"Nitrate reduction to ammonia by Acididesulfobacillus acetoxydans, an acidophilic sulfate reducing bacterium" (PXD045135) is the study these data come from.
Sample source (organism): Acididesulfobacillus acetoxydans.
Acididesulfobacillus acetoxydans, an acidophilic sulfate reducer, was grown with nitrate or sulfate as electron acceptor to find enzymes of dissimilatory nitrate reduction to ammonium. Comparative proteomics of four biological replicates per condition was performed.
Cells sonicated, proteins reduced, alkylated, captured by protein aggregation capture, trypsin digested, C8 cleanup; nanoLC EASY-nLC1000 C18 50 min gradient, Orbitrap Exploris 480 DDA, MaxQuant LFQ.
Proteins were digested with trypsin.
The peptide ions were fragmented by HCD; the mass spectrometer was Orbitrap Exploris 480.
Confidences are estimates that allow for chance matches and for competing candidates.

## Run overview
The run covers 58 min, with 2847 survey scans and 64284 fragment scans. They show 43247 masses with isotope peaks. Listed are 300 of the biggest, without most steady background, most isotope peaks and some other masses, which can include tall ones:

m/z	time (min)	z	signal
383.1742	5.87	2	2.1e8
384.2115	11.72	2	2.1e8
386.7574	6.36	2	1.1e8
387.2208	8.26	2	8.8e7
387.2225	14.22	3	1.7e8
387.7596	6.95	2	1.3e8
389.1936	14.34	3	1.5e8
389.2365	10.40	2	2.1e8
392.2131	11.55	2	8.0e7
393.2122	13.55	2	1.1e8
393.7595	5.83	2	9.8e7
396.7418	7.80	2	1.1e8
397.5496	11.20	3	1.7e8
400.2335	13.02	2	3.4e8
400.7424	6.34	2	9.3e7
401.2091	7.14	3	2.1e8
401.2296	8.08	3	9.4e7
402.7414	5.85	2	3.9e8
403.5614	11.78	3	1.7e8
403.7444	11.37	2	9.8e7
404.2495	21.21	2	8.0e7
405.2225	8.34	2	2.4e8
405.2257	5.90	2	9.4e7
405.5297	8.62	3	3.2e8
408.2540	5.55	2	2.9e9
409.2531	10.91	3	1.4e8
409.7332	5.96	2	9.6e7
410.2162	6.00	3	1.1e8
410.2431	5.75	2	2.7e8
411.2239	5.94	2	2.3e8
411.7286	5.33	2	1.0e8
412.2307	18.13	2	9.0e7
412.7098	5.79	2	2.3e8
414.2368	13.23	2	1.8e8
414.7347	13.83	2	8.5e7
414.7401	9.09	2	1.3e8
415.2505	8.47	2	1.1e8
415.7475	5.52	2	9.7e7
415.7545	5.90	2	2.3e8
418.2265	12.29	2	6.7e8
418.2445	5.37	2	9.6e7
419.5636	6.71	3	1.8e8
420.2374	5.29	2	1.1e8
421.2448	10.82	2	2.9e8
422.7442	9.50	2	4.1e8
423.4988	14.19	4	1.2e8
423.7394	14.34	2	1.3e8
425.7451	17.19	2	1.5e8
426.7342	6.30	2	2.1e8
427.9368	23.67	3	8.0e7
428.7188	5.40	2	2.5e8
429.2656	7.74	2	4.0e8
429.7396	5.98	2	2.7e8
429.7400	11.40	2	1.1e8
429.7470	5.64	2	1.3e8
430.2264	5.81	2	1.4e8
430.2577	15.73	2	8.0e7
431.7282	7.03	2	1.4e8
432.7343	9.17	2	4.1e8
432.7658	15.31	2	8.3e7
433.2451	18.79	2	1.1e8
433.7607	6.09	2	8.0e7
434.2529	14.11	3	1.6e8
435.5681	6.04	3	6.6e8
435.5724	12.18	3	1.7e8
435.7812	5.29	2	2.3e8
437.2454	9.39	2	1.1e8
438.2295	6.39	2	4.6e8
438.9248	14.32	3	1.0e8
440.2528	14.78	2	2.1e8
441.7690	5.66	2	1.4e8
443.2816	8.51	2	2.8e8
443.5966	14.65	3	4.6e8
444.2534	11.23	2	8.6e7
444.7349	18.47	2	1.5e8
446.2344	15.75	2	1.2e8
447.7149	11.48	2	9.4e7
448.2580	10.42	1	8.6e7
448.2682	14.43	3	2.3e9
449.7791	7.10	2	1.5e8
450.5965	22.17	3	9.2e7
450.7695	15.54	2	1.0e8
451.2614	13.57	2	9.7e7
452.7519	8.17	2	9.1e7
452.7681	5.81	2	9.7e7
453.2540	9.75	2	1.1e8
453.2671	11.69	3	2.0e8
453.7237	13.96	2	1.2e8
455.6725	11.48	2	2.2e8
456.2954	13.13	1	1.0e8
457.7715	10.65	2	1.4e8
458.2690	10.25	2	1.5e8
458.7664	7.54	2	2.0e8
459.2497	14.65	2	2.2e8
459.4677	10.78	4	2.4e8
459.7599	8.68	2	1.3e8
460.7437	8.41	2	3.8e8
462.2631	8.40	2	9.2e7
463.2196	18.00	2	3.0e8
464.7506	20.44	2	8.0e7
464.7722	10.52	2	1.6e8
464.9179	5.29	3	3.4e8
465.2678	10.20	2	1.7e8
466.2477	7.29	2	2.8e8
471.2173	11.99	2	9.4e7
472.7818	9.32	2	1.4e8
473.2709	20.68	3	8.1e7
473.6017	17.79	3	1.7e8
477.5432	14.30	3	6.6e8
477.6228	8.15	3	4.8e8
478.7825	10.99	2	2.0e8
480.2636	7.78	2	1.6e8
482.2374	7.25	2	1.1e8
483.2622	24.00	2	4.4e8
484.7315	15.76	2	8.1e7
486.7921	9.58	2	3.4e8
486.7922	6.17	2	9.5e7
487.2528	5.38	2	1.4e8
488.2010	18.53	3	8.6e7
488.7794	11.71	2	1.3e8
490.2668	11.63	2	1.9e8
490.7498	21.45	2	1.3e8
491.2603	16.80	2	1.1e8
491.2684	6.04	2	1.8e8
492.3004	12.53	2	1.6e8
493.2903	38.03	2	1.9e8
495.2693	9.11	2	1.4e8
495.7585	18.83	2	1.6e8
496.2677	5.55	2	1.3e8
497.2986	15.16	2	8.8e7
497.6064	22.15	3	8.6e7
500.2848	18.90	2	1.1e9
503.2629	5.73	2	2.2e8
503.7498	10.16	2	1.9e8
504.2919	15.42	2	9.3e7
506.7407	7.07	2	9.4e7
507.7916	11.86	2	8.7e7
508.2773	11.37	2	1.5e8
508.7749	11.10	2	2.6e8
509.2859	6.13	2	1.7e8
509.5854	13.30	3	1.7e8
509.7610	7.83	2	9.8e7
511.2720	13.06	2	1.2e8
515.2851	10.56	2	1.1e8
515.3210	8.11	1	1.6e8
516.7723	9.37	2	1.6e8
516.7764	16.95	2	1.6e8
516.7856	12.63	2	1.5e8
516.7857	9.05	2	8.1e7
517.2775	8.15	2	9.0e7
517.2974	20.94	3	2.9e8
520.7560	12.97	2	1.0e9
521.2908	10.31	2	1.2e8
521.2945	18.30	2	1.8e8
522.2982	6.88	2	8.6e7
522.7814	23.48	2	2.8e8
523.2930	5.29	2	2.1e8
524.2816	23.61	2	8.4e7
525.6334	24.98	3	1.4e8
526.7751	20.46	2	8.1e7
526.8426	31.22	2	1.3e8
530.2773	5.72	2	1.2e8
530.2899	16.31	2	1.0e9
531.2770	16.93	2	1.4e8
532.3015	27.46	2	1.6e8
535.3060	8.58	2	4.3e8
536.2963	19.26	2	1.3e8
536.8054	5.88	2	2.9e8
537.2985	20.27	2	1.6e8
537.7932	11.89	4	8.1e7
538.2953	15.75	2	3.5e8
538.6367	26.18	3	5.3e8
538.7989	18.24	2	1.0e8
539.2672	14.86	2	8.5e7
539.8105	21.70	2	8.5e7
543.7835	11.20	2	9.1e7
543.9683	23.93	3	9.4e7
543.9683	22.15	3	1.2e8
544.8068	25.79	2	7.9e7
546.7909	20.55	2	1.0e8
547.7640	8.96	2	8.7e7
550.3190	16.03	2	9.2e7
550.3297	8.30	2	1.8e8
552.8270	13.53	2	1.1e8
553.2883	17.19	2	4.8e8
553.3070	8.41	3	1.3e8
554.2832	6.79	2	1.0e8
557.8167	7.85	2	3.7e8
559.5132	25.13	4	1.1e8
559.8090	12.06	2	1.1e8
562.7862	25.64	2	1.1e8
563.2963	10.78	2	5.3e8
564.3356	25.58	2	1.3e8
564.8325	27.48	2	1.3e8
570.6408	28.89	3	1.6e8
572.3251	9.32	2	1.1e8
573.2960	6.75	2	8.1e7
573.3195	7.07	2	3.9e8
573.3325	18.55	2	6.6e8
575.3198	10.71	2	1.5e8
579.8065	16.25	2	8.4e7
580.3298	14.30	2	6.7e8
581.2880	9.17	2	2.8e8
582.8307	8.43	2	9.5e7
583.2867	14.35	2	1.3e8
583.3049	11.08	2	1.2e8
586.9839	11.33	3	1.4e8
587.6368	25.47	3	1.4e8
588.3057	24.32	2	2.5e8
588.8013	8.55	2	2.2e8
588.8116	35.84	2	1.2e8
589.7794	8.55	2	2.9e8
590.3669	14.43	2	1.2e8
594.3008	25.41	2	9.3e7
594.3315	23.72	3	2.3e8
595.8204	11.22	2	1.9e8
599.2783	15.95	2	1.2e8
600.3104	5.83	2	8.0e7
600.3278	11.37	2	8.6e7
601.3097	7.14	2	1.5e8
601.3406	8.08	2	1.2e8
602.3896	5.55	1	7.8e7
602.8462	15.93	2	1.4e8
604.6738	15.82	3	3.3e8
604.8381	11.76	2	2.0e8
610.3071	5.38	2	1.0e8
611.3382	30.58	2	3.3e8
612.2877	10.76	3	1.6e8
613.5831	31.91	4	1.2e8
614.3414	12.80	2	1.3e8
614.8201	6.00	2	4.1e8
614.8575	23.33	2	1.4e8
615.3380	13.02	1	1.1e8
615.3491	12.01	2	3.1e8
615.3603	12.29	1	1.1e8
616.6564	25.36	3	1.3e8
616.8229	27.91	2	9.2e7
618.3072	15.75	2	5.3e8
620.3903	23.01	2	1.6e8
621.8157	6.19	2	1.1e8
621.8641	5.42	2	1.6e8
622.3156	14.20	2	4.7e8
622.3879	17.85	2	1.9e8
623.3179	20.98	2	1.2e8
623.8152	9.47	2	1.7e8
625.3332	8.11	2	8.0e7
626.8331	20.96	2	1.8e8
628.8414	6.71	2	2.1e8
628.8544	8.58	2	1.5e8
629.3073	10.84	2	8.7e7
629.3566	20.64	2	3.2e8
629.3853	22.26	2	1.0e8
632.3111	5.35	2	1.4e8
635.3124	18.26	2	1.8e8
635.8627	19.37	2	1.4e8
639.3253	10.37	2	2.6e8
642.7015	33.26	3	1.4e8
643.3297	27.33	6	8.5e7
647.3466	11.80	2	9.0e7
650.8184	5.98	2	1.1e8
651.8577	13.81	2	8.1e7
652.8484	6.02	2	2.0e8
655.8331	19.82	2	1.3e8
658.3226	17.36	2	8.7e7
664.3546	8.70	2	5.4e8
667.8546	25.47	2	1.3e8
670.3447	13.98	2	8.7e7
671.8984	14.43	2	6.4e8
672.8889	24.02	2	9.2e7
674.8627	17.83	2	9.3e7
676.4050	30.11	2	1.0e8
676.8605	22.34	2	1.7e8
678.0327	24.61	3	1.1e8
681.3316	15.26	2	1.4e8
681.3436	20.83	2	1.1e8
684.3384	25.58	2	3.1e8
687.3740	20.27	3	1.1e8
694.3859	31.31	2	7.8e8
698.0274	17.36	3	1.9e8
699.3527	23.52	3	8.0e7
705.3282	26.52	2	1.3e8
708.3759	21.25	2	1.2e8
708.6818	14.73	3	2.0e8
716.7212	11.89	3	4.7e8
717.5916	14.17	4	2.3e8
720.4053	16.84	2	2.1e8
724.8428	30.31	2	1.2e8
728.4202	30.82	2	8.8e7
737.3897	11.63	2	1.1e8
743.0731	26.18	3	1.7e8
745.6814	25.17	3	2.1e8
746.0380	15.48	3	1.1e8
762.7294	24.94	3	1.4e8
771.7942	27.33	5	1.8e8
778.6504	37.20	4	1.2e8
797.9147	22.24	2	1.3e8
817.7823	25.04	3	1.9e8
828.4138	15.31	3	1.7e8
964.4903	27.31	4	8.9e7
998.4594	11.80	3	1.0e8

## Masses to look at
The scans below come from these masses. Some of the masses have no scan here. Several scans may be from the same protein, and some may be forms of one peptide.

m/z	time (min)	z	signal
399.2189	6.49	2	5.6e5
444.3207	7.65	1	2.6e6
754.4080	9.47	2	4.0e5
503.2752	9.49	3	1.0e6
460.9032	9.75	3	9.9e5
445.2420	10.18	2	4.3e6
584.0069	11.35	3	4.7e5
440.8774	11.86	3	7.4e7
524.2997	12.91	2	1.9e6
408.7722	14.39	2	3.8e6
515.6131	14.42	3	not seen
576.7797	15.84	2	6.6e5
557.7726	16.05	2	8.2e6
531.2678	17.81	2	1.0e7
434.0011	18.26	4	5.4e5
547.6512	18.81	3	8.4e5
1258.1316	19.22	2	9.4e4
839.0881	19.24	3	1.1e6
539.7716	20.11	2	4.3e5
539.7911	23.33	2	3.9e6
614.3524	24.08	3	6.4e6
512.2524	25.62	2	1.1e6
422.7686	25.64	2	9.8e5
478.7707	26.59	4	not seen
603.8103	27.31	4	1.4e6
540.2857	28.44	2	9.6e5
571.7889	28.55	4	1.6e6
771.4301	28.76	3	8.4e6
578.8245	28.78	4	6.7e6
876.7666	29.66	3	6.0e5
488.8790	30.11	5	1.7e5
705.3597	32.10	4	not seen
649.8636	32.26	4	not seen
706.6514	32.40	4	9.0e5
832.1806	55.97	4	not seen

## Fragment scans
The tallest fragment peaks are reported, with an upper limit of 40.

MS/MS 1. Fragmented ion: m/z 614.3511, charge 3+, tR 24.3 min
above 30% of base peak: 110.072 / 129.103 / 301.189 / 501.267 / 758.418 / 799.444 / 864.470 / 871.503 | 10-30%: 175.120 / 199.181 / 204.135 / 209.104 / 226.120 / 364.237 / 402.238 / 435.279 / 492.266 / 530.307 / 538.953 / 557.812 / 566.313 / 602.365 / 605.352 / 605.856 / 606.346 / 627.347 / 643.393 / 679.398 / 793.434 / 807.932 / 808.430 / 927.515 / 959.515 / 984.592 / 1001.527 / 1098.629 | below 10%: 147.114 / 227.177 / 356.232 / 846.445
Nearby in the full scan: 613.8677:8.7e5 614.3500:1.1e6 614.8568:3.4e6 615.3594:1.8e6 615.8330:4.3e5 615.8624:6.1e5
Ranking:
1. IIPFKHLDMSDLQRK (confidence 60%)
Source protein: 8-amino-7-oxononanoate synthase (DEACI_1361, A0A8S0W2I6), if the peptide is right
Peak assignments:
147.114	y1
807.932	y13^2+
538.953	y13^3+
864.470	y14^2+
227.177	b2
129.103	y1-H2O
199.181	a2
110.072	H immonium
808.430	y13^2+ isotope
Another precursor seems to contribute: KNIIDLGLNAR (2+), giving y1 175.120, y5 530.307, y6 643.393, y7 758.418, y8 871.503, y10 1098.629

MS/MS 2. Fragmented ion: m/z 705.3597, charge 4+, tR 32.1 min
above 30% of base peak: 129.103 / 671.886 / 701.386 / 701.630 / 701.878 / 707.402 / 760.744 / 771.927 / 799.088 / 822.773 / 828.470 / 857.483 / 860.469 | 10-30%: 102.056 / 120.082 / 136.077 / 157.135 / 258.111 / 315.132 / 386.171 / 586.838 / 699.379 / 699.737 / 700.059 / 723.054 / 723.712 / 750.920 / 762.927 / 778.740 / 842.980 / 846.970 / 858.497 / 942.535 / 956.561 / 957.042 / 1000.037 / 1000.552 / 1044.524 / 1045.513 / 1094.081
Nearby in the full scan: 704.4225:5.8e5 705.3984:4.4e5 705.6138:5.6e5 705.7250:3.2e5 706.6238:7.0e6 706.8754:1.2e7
Ranking:
1. AGEQVFGMDDLIEAGLAGKPSSADKRR (confidence 90%)
Source protein: Ribonuclease M5 (rnmV, A0A8S0XUZ1)
Peak assignments:
586.838	y11^2+
671.886	y13^2+
707.402	y14^2+
771.927	y15^2+
828.470	y16^2+
942.535	y18^2+
1000.037	y19^2+
1094.081	y21^2+
778.740	y22^3+
258.111	b3
386.171	b4
762.927	y15-H2O^2+
315.132	int(GEQ)
102.056	E immonium
120.082	F immonium

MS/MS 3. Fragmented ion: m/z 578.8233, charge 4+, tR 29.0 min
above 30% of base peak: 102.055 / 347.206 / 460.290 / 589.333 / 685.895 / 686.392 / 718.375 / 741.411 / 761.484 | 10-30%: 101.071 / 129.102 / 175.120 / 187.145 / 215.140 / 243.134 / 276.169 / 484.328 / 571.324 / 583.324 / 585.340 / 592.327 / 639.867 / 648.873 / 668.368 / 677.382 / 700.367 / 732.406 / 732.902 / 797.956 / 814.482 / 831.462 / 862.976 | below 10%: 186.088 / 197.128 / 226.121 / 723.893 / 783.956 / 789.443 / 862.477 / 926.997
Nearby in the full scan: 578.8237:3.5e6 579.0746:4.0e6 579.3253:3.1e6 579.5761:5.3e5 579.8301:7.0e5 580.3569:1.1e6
Ranking:
1. RLDSLTKPQGSLGQLEEIATR (confidence 99%)
Source protein: Nicotinate-nucleotide--dimethylbenzimidazole phosphoribosyltransferase (cobT, A0A8S0XBY8)
Peak assignments:
175.120	y1
276.169	y2
347.206	y3
460.290	y4
589.333	y5
718.375	y6
831.462	y7
585.340	b5
686.392	b6
814.482	b7
592.327	b11^2+
648.873	b12^2+
677.382	b13^2+
741.411	b14^2+
797.956	b15^2+
862.477	b16^2+
926.997	b17^2+
571.324	y5-H2O
700.367	y6-H2O
583.324	b11-H2O^2+
639.867	b12-H2O^2+
732.406	b14-H2O^2+
732.902	b14-NH3^2+
789.443	b15-NH3^2+
186.088	int(QG)
187.145	int(LT-CO)
197.128	int(LT-H2O)
215.140	int(LT)
226.121	int(PQ)
243.134	int(LE)
101.071	Q immonium
102.055	E immonium
862.976	b16^2+ isotope

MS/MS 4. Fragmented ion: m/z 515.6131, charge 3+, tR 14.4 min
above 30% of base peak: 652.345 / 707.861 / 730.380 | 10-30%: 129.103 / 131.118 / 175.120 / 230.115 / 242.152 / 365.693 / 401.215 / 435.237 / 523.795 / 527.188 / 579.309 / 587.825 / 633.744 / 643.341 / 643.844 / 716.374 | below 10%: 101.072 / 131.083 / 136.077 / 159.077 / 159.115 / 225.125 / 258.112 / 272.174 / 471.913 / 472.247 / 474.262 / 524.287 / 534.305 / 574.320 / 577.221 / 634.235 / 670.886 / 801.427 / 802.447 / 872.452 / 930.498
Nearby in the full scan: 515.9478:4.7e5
Ranking:
1. LQEQVEQVYRPR (confidence 99%)
Source protein: CorA-like Mg2+ transporter protein (DEACI_2564, A0A8S0W3W7)
Peak assignments:
175.120	y1
272.174	y2
474.262	y7^2+
523.795	y8^2+
587.825	y9^2+
652.345	y10^2+
716.374	y11^2+
242.152	b2
574.320	y4-NH3
579.309	y9-NH3^2+
643.341	y10-H2O^2+
707.861	y11-NH3^2+
225.125	b2-NH3
230.115	int(QE-CO)
258.112	int(QE)
101.072	Q immonium
136.077	Y immonium
643.844	y10-H2O^2+ isotope

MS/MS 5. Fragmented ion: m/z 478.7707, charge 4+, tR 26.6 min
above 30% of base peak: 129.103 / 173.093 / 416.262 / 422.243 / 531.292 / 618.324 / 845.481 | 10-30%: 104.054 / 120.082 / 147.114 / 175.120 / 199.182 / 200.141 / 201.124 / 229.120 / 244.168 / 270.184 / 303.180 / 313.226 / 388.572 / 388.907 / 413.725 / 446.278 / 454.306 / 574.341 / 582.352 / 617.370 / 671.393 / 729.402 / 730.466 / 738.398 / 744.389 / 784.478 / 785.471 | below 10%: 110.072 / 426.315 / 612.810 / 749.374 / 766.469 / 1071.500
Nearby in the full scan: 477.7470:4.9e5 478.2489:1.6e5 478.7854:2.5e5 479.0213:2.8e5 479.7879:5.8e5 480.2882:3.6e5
Ranking:
1. AKIIPFKHLDMSDLQR (confidence 99%)
Source protein: 8-amino-7-oxononanoate synthase (DEACI_1361, A0A8S0W2I6)
Peak assignments:
175.120	y1
303.180	y2
416.262	y3
531.292	y4
618.324	y5
749.374	y6
200.141	b2
313.226	b3
426.315	b4
582.352	b10^2+
388.572	b10^3+
612.810	y10-H2O^2+
738.398	int(PFKHLD)
104.054	M immonium
110.072	H immonium
120.082	F immonium
388.907	b10^3+ isotope

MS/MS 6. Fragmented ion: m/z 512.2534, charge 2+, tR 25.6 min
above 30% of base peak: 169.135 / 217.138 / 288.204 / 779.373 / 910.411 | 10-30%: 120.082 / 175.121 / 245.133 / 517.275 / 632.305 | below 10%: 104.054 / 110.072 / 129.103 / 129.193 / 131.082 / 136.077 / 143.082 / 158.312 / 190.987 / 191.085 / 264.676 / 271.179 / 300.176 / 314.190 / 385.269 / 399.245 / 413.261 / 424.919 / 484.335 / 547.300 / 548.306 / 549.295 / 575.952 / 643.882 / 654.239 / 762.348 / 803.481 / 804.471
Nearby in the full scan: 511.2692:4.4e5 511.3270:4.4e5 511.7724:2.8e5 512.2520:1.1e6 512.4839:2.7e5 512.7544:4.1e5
Ranking:
1. LMFDNDLR (confidence 99%)
Source protein: Phenylalanine--tRNA ligase alpha subunit (pheS, A0A8S0WVZ3)
Peak assignments:
175.121	y1
288.204	y2
517.275	y4
632.305	y5
779.373	y6
910.411	y7
245.133	b2
271.179	y2-NH3
762.348	y6-NH3
217.138	a2
104.054	M immonium
120.082	F immonium

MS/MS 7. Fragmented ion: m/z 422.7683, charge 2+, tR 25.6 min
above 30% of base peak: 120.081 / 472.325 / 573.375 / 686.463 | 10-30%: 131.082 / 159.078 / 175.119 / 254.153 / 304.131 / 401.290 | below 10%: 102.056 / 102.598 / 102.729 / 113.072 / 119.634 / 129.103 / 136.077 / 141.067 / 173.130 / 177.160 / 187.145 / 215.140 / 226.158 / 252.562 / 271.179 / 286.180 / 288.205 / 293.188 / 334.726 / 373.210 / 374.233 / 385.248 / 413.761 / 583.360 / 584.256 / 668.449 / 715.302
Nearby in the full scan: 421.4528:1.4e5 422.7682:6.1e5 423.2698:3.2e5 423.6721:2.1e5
Ranking:
1. GTLTALLR (confidence 99%)
Source protein: Phenylalanine--tRNA ligase alpha subunit (pheS, A0A8S0WVZ3)
Peak assignments:
175.119	y1
288.205	y2
401.290	y3
472.325	y4
573.375	y5
686.463	y6
159.078	b2
373.210	b4
271.179	y2-NH3
668.449	y6-H2O
334.726	y6-H2O^2+
385.248	y7-H2O^2+
141.067	b2-H2O
254.153	b3-H2O
131.082	a2
413.761	parent-H2O^2+
187.145	int(TL-CO)
215.140	int(TL)
286.180	int(LTA)

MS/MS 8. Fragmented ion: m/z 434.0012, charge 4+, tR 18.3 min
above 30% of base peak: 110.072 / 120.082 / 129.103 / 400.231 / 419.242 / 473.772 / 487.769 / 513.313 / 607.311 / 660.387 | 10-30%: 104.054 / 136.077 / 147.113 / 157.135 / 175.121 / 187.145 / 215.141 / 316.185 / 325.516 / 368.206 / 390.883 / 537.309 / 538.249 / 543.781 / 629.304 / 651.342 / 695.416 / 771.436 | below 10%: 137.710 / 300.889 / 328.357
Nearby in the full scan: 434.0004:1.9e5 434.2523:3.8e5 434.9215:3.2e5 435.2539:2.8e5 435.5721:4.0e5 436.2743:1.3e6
Ranking:
1. RRVPEAQHVFLPQR (confidence 90%)
Source protein: Ribonuclease M5 (rnmV, A0A8S0XUZ1)
Peak assignments:
175.121	y1
400.231	y3
513.313	y4
660.387	y5
419.242	b7^2+
487.769	b8^2+
325.516	b8^3+
537.309	b9^2+
771.436	b13-NH3^2+
110.072	H immonium
120.082	F immonium

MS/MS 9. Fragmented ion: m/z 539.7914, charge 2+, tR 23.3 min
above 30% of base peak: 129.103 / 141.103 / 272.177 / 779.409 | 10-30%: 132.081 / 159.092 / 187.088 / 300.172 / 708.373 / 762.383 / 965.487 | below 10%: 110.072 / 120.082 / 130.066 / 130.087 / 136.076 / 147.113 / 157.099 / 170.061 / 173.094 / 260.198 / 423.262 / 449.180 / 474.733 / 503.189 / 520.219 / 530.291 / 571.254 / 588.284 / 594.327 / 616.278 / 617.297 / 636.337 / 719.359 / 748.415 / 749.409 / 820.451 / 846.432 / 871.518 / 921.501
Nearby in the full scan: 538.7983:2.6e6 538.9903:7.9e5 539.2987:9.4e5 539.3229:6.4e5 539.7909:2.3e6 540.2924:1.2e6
Ranking:
1. LWANGNYLK (confidence 99%)
Source protein: 8-amino-7-oxononanoate synthase (DEACI_1361, A0A8S0W2I6)
Peak assignments:
147.113	y1
260.198	y2
423.262	y3
594.327	y5
708.373	y6
779.409	y7
965.487	y8
300.172	b2
129.103	y1-H2O
130.087	y1-NH3
762.383	y7-NH3
474.733	y8-NH3^2+
272.177	a2
449.180	int(NGNY)
136.076	Y immonium
159.092	W immonium

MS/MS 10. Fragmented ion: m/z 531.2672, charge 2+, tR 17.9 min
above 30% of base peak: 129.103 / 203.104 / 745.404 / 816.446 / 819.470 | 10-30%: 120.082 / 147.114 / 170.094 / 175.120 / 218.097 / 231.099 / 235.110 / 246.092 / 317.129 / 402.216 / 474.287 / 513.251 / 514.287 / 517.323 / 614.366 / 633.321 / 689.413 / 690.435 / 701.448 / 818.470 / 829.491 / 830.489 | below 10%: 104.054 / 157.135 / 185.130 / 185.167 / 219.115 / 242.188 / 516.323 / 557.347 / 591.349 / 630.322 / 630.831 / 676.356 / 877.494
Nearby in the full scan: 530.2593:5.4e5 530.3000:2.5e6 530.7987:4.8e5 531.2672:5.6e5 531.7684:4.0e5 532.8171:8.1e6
Ranking:
1. NMAMGPALTR (confidence 99%)
Source protein: Nicotinate-nucleotide--dimethylbenzimidazole phosphoribosyltransferase (cobT, A0A8S0XBY8)
Peak assignments:
175.120	y1
557.347	y5
614.366	y6
745.404	y7
816.446	y8
246.092	b2
317.129	b3
218.097	a2
104.054	M immonium

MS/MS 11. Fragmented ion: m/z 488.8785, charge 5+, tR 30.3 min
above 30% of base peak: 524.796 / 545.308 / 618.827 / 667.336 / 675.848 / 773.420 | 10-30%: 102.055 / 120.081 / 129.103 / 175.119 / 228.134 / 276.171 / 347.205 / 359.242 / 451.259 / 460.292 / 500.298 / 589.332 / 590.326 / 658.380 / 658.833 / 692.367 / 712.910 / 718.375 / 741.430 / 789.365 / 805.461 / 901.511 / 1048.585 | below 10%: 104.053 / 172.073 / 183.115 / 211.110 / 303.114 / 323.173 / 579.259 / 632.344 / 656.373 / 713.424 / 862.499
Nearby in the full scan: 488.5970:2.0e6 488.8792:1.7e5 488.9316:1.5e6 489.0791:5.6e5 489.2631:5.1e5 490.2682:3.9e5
Compared with scan 3, the neutral mass is about 128.09 Da heavier. Shared peaks include that scan's y1, y2, y3, y4, y5 and y6. Shifted by that mass, divided by the ion's charge: that scan's b5 to 713.424 (b6 here), b11^2+ to 656.373 (b12^2+ here), b12^2+ to 712.910 (b13^2+ here), b13^2+ to 741.430 (b14^2+ here), b14^2+ to 805.461 (b15^2+ here).
Ranking:
1. KRLDSLTKPQGSLGQLEEIATR (confidence 99%)
Source protein: Nicotinate-nucleotide--dimethylbenzimidazole phosphoribosyltransferase (cobT, A0A8S0XBY8)
Peak assignments:
175.119	y1
276.171	y2
347.205	y3
460.292	y4
589.332	y5
718.375	y6
713.424	b6
656.373	b12^2+
712.910	b13^2+
741.430	b14^2+
805.461	b15^2+
692.367	y13-H2O^2+
102.055	E immonium
Another precursor seems to contribute: INGMFKDIGEALR (3+), giving b2 228.134, y3 359.242, y5 545.308, y7 773.420, y8 901.511, y9 1048.585

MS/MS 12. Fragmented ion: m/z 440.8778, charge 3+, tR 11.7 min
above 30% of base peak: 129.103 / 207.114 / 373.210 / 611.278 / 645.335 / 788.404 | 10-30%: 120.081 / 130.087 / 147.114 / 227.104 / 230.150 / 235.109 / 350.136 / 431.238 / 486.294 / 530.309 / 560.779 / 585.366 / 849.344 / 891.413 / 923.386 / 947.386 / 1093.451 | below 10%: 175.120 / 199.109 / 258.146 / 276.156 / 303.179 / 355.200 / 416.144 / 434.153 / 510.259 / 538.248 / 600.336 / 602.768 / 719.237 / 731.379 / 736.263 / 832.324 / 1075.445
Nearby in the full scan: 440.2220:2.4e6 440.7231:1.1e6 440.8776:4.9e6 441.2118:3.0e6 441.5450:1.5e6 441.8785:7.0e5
Ranking: no reliable match

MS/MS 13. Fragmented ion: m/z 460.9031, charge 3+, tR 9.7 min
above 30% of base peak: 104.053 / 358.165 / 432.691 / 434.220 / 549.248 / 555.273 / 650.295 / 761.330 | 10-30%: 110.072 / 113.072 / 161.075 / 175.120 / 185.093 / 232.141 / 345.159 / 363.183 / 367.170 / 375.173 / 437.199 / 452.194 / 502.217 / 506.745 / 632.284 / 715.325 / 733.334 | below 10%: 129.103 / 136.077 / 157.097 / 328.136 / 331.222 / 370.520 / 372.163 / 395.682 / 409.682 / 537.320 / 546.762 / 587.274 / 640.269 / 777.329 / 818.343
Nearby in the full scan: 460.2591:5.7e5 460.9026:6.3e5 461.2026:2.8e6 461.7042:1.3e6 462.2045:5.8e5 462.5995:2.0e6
Ranking:
1. ASIPYQSSTDRR (confidence 90%)
Source protein: Pyrophosphate--fructose 6-phosphate 1-phosphotransferase (pfp, A0A8S0WMS6)
Peak assignments:
175.120	y1
331.222	y2
506.745	y8^2+
555.273	y9^2+
546.762	y9-NH3^2+
136.077	Y immonium

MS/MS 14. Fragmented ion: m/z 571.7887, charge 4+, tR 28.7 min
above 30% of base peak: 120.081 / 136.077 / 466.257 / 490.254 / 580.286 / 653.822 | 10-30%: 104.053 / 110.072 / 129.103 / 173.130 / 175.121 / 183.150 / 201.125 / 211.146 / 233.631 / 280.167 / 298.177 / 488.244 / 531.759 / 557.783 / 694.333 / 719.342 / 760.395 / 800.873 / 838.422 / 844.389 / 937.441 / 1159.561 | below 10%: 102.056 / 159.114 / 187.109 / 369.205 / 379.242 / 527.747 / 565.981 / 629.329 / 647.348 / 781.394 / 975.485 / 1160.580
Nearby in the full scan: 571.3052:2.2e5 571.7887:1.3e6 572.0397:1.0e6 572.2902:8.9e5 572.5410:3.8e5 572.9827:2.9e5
Ranking:
1. LSPLSVSYMFPSHGSVEPGHR (confidence 99%)
Source protein: Nicotinate-nucleotide--dimethylbenzimidazole phosphoribosyltransferase (cobT, A0A8S0XBY8)
Peak assignments:
175.121	y1
369.205	y3
466.257	y4
233.631	y4^2+
781.394	y7
838.422	y8
975.485	y9
488.244	y9^2+
531.759	y10^2+
1159.561	y11
580.286	y11^2+
653.822	y12^2+
719.342	y13^2+
800.873	y14^2+
844.389	y15^2+
937.441	y17^2+
201.125	b2
298.177	b3
280.167	b3-H2O
173.130	a2
159.114	int(SV-CO)
183.150	int(PL-CO)
187.109	int(SV)
211.146	int(PL)
647.348	int(PLSVSY)
102.056	E immonium
104.053	M immonium
110.072	H immonium
120.081	F immonium
136.077	Y immonium

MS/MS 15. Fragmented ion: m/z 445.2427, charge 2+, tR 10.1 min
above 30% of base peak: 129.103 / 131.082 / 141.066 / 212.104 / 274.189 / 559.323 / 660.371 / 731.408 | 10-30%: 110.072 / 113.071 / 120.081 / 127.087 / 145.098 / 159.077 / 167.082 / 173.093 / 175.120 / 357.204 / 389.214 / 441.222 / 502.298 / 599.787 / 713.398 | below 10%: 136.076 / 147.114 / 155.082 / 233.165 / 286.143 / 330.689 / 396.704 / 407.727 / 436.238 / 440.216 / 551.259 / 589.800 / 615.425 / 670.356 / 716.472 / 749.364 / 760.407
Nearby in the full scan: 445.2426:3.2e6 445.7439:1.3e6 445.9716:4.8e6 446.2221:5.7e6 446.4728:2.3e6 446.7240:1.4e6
Ranking:
1. GTATGIDVR (confidence 99%)
Source protein: Succinyl-CoA synthetase, alpha subunit (DEACI_1600, A0A8S0XWC9)
Peak assignments:
175.120	y1
274.189	y2
389.214	y3
502.298	y4
559.323	y5
660.371	y6
330.689	y6^2+
731.408	y7
159.077	b2
713.398	y7-H2O
357.204	y7-H2O^2+
407.727	y8-H2O^2+
141.066	b2-H2O
212.104	b3-H2O
131.082	a2
436.238	parent-H2O^2+
145.098	int(TA-CO)
155.082	int(TA-H2O)
173.093	int(TA)
286.143	int(GID)

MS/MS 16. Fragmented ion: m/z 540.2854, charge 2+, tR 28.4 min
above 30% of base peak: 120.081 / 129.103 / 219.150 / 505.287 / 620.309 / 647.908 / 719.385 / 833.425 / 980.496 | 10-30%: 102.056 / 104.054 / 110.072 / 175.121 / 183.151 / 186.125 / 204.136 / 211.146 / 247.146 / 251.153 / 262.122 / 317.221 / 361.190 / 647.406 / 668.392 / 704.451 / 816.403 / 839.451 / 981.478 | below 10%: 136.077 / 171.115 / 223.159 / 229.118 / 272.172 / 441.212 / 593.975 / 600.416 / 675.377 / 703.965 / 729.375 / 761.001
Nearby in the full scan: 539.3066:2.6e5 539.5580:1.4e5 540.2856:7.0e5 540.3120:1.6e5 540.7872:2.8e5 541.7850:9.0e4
Ranking:
1. VFNVDGMLGK (confidence 99%)
Source protein: Peptidase S11 D-alanyl-D-alanine carboxypeptidase 1 (DEACI_0303, A0A8S0X190)
Peak assignments:
204.136	y2
317.221	y3
505.287	y5
620.309	y6
719.385	y7
833.425	y8
980.496	y9
247.146	b2
361.190	b3
129.103	y1-H2O
186.125	y2-H2O
816.403	y8-NH3
219.150	a2
171.115	int(LG)
262.122	int(FN)
104.054	M immonium
120.081	F immonium

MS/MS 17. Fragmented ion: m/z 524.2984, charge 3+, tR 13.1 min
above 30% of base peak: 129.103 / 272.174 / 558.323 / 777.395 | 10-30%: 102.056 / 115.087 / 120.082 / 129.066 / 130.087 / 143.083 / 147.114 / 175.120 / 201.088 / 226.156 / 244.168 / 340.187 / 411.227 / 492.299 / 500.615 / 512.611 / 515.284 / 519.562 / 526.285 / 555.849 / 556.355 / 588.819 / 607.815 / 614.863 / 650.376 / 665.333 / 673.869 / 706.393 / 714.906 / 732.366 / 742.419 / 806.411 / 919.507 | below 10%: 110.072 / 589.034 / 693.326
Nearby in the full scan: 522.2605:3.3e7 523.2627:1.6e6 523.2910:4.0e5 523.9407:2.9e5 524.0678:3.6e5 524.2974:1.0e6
Ranking:
1. AAEALGVNQSTVVRR (confidence 90%)
Source protein: HTH-type transcriptional regulatory protein TyrR (DEACI_1796, A0A8S0VWR4)
Peak assignments:
175.120	y1
558.323	y10^2+
614.863	y11^2+
650.376	y12^2+
714.906	y13^2+
500.615	y14^3+
143.083	b2
706.393	y13-NH3^2+
115.087	a2
102.056	E immonium

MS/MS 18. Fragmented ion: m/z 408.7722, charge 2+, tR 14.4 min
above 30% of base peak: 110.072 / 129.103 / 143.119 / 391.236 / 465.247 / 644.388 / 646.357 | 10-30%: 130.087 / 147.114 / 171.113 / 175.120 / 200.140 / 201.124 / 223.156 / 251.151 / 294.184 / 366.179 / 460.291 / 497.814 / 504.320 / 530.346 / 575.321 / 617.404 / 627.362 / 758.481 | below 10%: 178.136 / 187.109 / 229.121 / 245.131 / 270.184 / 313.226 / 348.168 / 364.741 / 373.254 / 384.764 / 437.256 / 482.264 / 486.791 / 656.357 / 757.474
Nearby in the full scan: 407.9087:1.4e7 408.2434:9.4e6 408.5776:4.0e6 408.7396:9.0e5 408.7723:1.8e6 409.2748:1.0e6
Ranking:
1. AKIIPFK (confidence 99%)
Source protein: 8-amino-7-oxononanoate synthase (DEACI_1361, A0A8S0W2I6)
Peak assignments:
147.114	y1
294.184	y2
391.236	y3
504.320	y4
617.404	y5
373.254	y6^2+
200.140	b2
313.226	b3
129.103	y1-H2O
130.087	y1-NH3
364.741	y6-NH3^2+
Another precursor seems to contribute: HIDVLNNRLK (3+), giving b2 251.151, b3 366.179, b4 465.247, y4 530.346, y5 644.388, y6 757.474

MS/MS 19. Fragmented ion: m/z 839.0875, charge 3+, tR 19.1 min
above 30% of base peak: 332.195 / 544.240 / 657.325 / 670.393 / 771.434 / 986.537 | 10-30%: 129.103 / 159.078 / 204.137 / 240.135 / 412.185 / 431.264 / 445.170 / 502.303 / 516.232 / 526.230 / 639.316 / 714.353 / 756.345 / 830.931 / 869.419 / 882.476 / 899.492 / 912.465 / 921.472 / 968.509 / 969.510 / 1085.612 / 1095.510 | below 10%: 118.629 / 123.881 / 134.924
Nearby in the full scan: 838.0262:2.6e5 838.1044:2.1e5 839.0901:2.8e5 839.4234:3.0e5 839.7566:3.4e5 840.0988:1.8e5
Ranking:
1. GGDSAGVLGGAGGGGTTGTVSQTPAAVGAGK (confidence 90%)
Source protein: Sporulation and spore germination (DEACI_0140, A0A8S0WKP5)
Peak assignments:
204.137	y2
332.195	y4
431.264	y5
502.303	y6
670.393	y8
771.434	y9
899.492	y10
986.537	y11
1085.612	y12
445.170	b6
544.240	b7
657.325	b8
714.353	b9
129.103	y1-H2O
882.476	y10-NH3
968.509	y11-H2O
969.510	y11-NH3
921.472	y23-NH3^2+
526.230	b7-H2O
639.316	b8-H2O
159.078	int(SA)
240.135	int(PAA)

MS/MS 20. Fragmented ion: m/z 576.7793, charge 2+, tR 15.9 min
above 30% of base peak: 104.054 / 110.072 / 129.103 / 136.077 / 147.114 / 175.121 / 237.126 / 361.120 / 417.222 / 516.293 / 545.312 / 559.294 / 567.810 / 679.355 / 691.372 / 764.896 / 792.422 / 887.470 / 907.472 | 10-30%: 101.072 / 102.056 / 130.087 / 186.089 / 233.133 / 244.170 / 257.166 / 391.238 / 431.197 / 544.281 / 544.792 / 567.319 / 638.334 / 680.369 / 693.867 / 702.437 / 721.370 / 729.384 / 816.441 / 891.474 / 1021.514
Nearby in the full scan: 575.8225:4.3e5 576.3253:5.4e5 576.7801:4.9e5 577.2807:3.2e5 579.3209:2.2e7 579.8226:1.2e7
Ranking:
1. MNDLYVANGR (confidence 99%)
Source protein: N-acetylglucosamine-6-phosphate deacetylase (DEACI_1404, A0A8S0WX56)
Peak assignments:
175.121	y1
417.222	y4
516.293	y5
679.355	y6
907.472	y8
1021.514	y9
361.120	b3
104.054	M immonium
136.077	Y immonium

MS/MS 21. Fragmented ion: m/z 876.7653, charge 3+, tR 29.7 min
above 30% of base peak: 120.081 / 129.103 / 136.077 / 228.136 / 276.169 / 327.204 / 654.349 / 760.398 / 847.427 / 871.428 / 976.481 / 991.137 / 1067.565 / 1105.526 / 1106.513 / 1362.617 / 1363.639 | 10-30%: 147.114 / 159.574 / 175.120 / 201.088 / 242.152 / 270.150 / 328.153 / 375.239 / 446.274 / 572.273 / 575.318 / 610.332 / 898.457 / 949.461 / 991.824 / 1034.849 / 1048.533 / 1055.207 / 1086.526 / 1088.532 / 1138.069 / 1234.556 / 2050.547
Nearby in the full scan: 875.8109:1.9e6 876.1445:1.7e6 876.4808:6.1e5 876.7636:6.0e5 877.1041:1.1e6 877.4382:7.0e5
Ranking:
1. LNVPETPFPATVGAEEESGQEAVTR (confidence 99%)
Source protein: Glucose-1-phosphate adenylyltransferase (DEACI_0988, A0A8S0Y253)
Peak assignments:
175.120	y1
276.169	y2
375.239	y3
446.274	y4
575.318	y5
760.398	y7
847.427	y8
976.481	y9
1105.526	y10
1234.556	y11
1362.617	y13
228.136	b2
327.204	b3
654.349	b6
898.457	b8
1048.533	b10-H2O
201.088	int(AE)
328.153	int(PET)
572.273	int(PETPF)
120.081	F immonium

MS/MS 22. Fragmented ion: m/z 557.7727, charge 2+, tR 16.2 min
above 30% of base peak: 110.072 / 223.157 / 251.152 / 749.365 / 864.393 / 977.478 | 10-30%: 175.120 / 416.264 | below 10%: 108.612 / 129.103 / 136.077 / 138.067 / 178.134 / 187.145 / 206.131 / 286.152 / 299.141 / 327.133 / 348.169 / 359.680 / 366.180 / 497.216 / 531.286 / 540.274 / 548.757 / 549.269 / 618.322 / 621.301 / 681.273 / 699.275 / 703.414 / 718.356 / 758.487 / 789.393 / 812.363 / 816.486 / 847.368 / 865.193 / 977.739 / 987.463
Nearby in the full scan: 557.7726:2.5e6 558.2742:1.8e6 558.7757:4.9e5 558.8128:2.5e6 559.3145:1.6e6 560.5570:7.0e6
Compared with scan 5, this peptide measures about 797.52 Da lighter. Shared peaks include that scan's y1, y3, y4, y5 and y6.
Ranking:
1. HLDMSDLQR (confidence 99%)
Source protein: 8-amino-7-oxononanoate synthase (DEACI_1361, A0A8S0W2I6)
Peak assignments:
175.120	y1
416.264	y3
531.286	y4
618.322	y5
749.365	y6
864.393	y7
977.478	y8
251.152	b2
366.180	b3
497.216	b4
699.275	b6
812.363	b7
286.152	y2-NH3
847.368	y7-NH3
348.169	b3-H2O
681.273	b6-H2O
223.157	a2
110.072	H immonium

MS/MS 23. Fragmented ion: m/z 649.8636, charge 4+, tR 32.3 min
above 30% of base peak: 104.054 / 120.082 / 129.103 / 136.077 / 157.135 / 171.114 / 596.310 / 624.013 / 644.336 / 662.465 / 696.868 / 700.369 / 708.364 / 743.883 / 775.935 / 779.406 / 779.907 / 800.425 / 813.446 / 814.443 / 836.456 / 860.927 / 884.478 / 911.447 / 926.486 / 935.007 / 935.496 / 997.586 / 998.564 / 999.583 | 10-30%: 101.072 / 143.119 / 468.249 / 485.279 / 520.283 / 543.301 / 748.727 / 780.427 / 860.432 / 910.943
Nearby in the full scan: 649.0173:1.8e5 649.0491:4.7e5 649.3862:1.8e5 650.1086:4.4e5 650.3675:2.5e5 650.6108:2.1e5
Ranking:
1. RLEAETLALLANTDSPEEIRNLK (confidence 90%)
Source protein: Phenylalanine--tRNA ligase alpha subunit (pheS, A0A8S0WVZ3)
Peak assignments:
998.564	y8
543.301	y9^2+
708.364	y12^2+
743.883	y13^2+
800.425	y14^2+
700.369	b6
813.446	b7
884.478	b8
997.586	b9
129.103	y1-H2O
814.443	b7 isotope

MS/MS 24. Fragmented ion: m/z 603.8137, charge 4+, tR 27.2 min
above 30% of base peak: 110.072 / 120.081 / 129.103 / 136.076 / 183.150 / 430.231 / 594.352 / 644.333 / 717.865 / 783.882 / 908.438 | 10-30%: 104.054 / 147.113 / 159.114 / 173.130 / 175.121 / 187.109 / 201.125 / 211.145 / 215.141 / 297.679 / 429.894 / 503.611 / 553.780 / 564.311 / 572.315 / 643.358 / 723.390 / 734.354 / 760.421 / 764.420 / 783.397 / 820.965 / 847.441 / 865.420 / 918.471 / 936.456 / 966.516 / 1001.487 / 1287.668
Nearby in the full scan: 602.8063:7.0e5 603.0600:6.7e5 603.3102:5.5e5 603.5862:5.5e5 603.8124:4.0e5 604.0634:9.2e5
Compared with scan 14, this peptide measures about 128.10 Da heavier. The peaks in common include scan 14's b2. Shifted by that mass, divided by the ion's charge: scan 14's y4 to 594.352 (y5 here), y4^2+ to 297.679 (y5^2+ here), y8 to 966.516 (y9 here), y11 to 1287.668 (y12 here), y11^2+ to 644.333 (y12^2+ here).
Ranking:
1. LSPLSVSYMFPSHGSVEPGHRK (confidence 90%)
Source protein: Nicotinate-nucleotide--dimethylbenzimidazole phosphoribosyltransferase (cobT, A0A8S0XBY8)
Peak assignments:
147.113	y1
594.352	y5
297.679	y5^2+
723.390	y6
966.516	y9
1287.668	y12
644.333	y12^2+
429.894	y12^3+
717.865	y13^2+
783.397	y14^2+
908.438	y16^2+
1001.487	y18^2+
553.780	y20^4+
201.125	b2
129.103	y1-H2O
173.130	a2
159.114	int(SV-CO)
183.150	int(PL-CO)
187.109	int(SV)
211.145	int(PL)
104.054	M immonium
110.072	H immonium
120.081	F immonium
136.076	Y immonium

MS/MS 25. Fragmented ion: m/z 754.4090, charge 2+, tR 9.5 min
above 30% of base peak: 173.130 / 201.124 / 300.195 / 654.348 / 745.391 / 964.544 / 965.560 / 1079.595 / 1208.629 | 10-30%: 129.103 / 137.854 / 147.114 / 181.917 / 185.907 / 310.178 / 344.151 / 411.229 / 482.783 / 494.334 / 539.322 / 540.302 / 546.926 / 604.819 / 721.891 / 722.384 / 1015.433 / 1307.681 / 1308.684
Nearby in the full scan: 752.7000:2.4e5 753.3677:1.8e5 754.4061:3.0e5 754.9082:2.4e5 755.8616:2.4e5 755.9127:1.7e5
Ranking:
1. SIVEDPEKAKTYK (confidence 99%)
Source protein: nitrate reductase (quinone) (DEACI_1355, A0A8S0WF62)
Peak assignments:
147.114	y1
310.178	y2
411.229	y3
539.322	y4
964.544	y8
482.783	y8^2+
1079.595	y9
540.302	y9^2+
1208.629	y10
604.819	y10^2+
1307.681	y11
654.348	y11^2+
201.124	b2
300.195	b3
129.103	y1-H2O
173.130	a2
745.391	parent-H2O^2+
1308.684	y11 isotope

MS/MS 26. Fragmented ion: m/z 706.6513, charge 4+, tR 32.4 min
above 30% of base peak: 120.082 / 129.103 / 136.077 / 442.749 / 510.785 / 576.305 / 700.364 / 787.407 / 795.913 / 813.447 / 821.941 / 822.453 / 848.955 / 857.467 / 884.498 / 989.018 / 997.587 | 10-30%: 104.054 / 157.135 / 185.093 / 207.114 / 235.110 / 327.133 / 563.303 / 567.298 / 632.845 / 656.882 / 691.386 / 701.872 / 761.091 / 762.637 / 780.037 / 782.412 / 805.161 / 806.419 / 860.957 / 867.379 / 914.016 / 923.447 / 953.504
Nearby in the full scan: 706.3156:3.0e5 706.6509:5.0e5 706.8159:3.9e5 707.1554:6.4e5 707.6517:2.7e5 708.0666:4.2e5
Against scan 23, this peptide measures about 227.15 Da heavier. Shared peaks include scan 23's b6, b7, b8 and b9. Moved by the same mass, divided by the ion's charge: that scan's y9^2+ to 656.882 (y11^2+ here), y12^2+ to 821.941 (y14^2+ here), y13^2+ to 857.467 (y15^2+ here), y14^2+ to 914.016 (y16^2+ here).
Ranking:
1. RLEAETLALLANTDSPEEIRNLKVK (confidence 90%)
Source protein: Phenylalanine--tRNA ligase alpha subunit (pheS, A0A8S0WVZ3)
Peak assignments:
656.882	y11^2+
821.941	y14^2+
857.467	y15^2+
914.016	y16^2+
700.364	b6
813.447	b7
884.498	b8
442.749	b8^2+
997.587	b9
129.103	y1-H2O
848.955	y15-NH3^2+

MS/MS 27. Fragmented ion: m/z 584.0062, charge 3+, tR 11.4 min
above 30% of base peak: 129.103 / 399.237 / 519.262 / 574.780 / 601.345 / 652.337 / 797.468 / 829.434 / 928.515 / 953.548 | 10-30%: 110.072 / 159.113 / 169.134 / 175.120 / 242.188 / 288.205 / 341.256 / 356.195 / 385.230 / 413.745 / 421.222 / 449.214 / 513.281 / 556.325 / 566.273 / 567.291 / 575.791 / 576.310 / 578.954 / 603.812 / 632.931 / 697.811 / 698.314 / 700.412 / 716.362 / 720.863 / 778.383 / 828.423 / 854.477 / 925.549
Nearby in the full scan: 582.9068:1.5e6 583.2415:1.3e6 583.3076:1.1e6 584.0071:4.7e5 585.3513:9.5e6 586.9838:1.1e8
Ranking:
1. VLQEREVVPVGGSKPR (confidence 90%)
Source protein: HTH-type transcriptional regulatory protein TyrR (DEACI_1796, A0A8S0VWR4)
Peak assignments:
175.120	y1
601.345	y6
700.412	y7
797.468	y8
399.237	y8^2+
854.477	b7
953.548	b8
925.549	a8

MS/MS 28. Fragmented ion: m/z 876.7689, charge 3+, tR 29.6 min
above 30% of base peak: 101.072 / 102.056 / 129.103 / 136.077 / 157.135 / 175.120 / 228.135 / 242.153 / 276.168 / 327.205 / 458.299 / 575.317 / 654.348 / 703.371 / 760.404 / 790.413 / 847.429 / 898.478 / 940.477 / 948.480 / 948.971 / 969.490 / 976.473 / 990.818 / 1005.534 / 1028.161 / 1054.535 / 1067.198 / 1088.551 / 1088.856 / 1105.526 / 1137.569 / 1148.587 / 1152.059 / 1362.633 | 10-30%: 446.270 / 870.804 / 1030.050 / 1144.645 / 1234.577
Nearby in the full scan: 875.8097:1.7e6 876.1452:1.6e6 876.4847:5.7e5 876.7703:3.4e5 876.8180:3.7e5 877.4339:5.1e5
Same precursor as scan 21 and at about the same time. Recurring here: scan 21's y4, y5, y7, y8, y9, y10, y11 and y13.
Ranking:
1. LNVPETPFPATVGAEEESGQEAVTR (confidence 99%)
Source protein: Glucose-1-phosphate adenylyltransferase (DEACI_0988, A0A8S0Y253)
Peak assignments:
175.120	y1
276.168	y2
446.270	y4
575.317	y5
703.371	y6
760.404	y7
847.429	y8
976.473	y9
1105.526	y10
1234.577	y11
1362.633	y13
228.135	b2
327.205	b3
654.348	b6
898.478	b8
101.072	Q immonium
102.056	E immonium

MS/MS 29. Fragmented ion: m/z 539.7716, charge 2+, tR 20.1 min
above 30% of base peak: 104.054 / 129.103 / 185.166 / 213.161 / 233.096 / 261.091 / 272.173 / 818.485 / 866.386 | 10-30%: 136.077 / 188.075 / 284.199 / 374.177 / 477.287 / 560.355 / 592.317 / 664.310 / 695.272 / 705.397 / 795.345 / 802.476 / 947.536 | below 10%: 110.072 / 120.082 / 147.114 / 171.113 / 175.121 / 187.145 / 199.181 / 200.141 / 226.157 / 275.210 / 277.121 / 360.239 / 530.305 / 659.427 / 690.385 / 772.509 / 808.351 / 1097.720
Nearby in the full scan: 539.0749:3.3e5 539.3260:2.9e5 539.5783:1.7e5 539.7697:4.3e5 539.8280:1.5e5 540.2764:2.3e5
Ranking:
1. VLAMGGYDPR (confidence 99%)
Source protein: Phenylalanine--tRNA ligase alpha subunit (pheS, A0A8S0WVZ3)
Peak assignments:
175.121	y1
272.173	y2
664.310	y6
795.345	y7
866.386	y8
213.161	b2
284.199	b3
185.166	a2
104.054	M immonium
136.077	Y immonium
Another precursor seems to contribute: MELIDAMKK (2+), giving y1 147.114, b2 261.091, y2 275.210, b3 374.177, y4 477.287, y5 592.317, y6 705.397, y7 818.485

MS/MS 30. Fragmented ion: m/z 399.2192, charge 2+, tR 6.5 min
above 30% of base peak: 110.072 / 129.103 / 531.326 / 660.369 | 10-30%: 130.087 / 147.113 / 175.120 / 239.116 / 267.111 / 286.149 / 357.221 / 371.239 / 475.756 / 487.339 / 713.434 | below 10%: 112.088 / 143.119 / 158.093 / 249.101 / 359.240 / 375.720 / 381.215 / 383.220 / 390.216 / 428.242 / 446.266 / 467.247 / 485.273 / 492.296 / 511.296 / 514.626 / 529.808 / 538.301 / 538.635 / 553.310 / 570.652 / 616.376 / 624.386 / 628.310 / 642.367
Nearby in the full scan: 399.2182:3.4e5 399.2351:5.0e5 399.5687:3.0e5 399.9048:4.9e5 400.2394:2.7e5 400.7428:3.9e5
Ranking:
1. HETALAR (confidence 90%)
Source protein: Ribonuclease M5 (rnmV, A0A8S0XUZ1)
Peak assignments:
175.120	y1
359.240	y3
531.326	y5
660.369	y6
267.111	b2
158.093	y1-NH3
642.367	y6-H2O
249.101	b2-H2O
239.116	a2
390.216	parent-H2O^2+
110.072	H immonium
112.088	R-NH3 immonium

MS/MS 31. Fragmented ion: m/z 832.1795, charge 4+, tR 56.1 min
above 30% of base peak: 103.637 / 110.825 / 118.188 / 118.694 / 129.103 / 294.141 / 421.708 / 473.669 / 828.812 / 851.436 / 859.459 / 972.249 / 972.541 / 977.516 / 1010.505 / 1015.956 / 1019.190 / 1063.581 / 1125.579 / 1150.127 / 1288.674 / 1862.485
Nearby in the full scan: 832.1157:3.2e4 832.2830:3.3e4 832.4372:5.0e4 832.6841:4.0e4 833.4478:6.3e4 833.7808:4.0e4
Ranking: unidentified

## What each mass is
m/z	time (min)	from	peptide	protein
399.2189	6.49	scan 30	HETALAR	rnmV
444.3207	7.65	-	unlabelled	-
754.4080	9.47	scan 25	SIVEDPEKAKTYK	nitrate reductase (quinone) (A0A8S0WF62)
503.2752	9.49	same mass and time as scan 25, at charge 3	SIVEDPEKAKTYK	nitrate reductase (quinone) (A0A8S0WF62)
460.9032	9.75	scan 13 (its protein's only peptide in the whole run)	ASIPYQSSTDRR	pfp (rests on one peptide)
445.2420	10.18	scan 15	GTATGIDVR	Succinyl-CoA synthetase, alpha subunit (A0A8S0XWC9)
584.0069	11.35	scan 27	VLQEREVVPVGGSKPR	HTH-type transcriptional regulatory protein TyrR (A0A8S0VWR4)
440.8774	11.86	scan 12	unlabelled	-
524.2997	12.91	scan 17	AAEALGVNQSTVVRR	HTH-type transcriptional regulatory protein TyrR (A0A8S0VWR4)
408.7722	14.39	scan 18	AKIIPFK	8-amino-7-oxononanoate synthase (A0A8S0W2I6)
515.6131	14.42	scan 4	LQEQVEQVYRPR	CorA-like Mg2+ transporter protein (A0A8S0W3W7)
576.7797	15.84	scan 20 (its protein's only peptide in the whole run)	MNDLYVANGR	N-acetylglucosamine-6-phosphate deacetylase (A0A8S0WX56) (rests on one peptide)
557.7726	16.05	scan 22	HLDMSDLQR	8-amino-7-oxononanoate synthase (A0A8S0W2I6)
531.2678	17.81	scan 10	NMAMGPALTR	cobT
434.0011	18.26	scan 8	RRVPEAQHVFLPQR	rnmV
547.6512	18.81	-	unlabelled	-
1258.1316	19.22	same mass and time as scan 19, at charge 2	GGDSAGVLGGAGGGGTTGTVSQTPAAVGAGK	Sporulation and spore germination (A0A8S0WKP5)
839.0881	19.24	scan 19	GGDSAGVLGGAGGGGTTGTVSQTPAAVGAGK	Sporulation and spore germination (A0A8S0WKP5)
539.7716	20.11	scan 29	VLAMGGYDPR	pheS
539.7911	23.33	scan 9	LWANGNYLK	8-amino-7-oxononanoate synthase (A0A8S0W2I6)
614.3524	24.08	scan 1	IIPFKHLDMSDLQRK (uncertain)	8-amino-7-oxononanoate synthase (A0A8S0W2I6), if the peptide is right
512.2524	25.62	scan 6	LMFDNDLR	pheS
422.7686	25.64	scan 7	GTLTALLR	pheS
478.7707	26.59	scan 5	AKIIPFKHLDMSDLQR	8-amino-7-oxononanoate synthase (A0A8S0W2I6)
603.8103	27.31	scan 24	LSPLSVSYMFPSHGSVEPGHRK	cobT
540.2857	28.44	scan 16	VFNVDGMLGK	Peptidase S11 D-alanyl-D-alanine carboxypeptidase 1 (A0A8S0X190)
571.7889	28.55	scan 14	LSPLSVSYMFPSHGSVEPGHR	cobT
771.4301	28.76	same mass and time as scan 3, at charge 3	RLDSLTKPQGSLGQLEEIATR	cobT
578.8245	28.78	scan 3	RLDSLTKPQGSLGQLEEIATR	cobT
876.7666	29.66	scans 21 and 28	LNVPETPFPATVGAEEESGQEAVTR	Glucose-1-phosphate adenylyltransferase (A0A8S0Y253)
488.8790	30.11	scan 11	KRLDSLTKPQGSLGQLEEIATR	cobT
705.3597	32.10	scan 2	AGEQVFGMDDLIEAGLAGKPSSADKRR	rnmV
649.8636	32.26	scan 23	RLEAETLALLANTDSPEEIRNLK	pheS
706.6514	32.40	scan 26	RLEAETLALLANTDSPEEIRNLKVK	pheS
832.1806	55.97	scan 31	unlabelled	-

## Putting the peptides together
- Scans 2, 8 and 30: 3 peptides of Ribonuclease M5 (rnmV, A0A8S0XUZ1). These scans cover residues 70-83, 117-143 and 190-196 of its 211 residues.
- Scans 3, 10, 11, 14 and 24: 5 peptides of Nicotinate-nucleotide--dimethylbenzimidazole phosphoribosyltransferase (cobT, A0A8S0XBY8). These scans cover residues 35-56, 147-156 and 288-309 of its 362 residues.
- Scans 5, 9, 18 and 22: 4 peptides of 8-amino-7-oxononanoate synthase (DEACI_1361, A0A8S0W2I6). These scans cover residues 148-163 and 301-309 of its 396 residues. Scan 1 may belong here too.
- Scans 6, 7, 23, 26 and 29: 5 peptides of Phenylalanine--tRNA ligase alpha subunit (pheS, A0A8S0WVZ3). These scans cover residues 10-34, 40-47, 296-305 and 331-338 of its 343 residues.
- Scans 17 and 27: 2 peptides of HTH-type transcriptional regulatory protein TyrR (DEACI_1796, A0A8S0VWR4). These scans cover residues 499-514 and 671-685 of its 696 residues.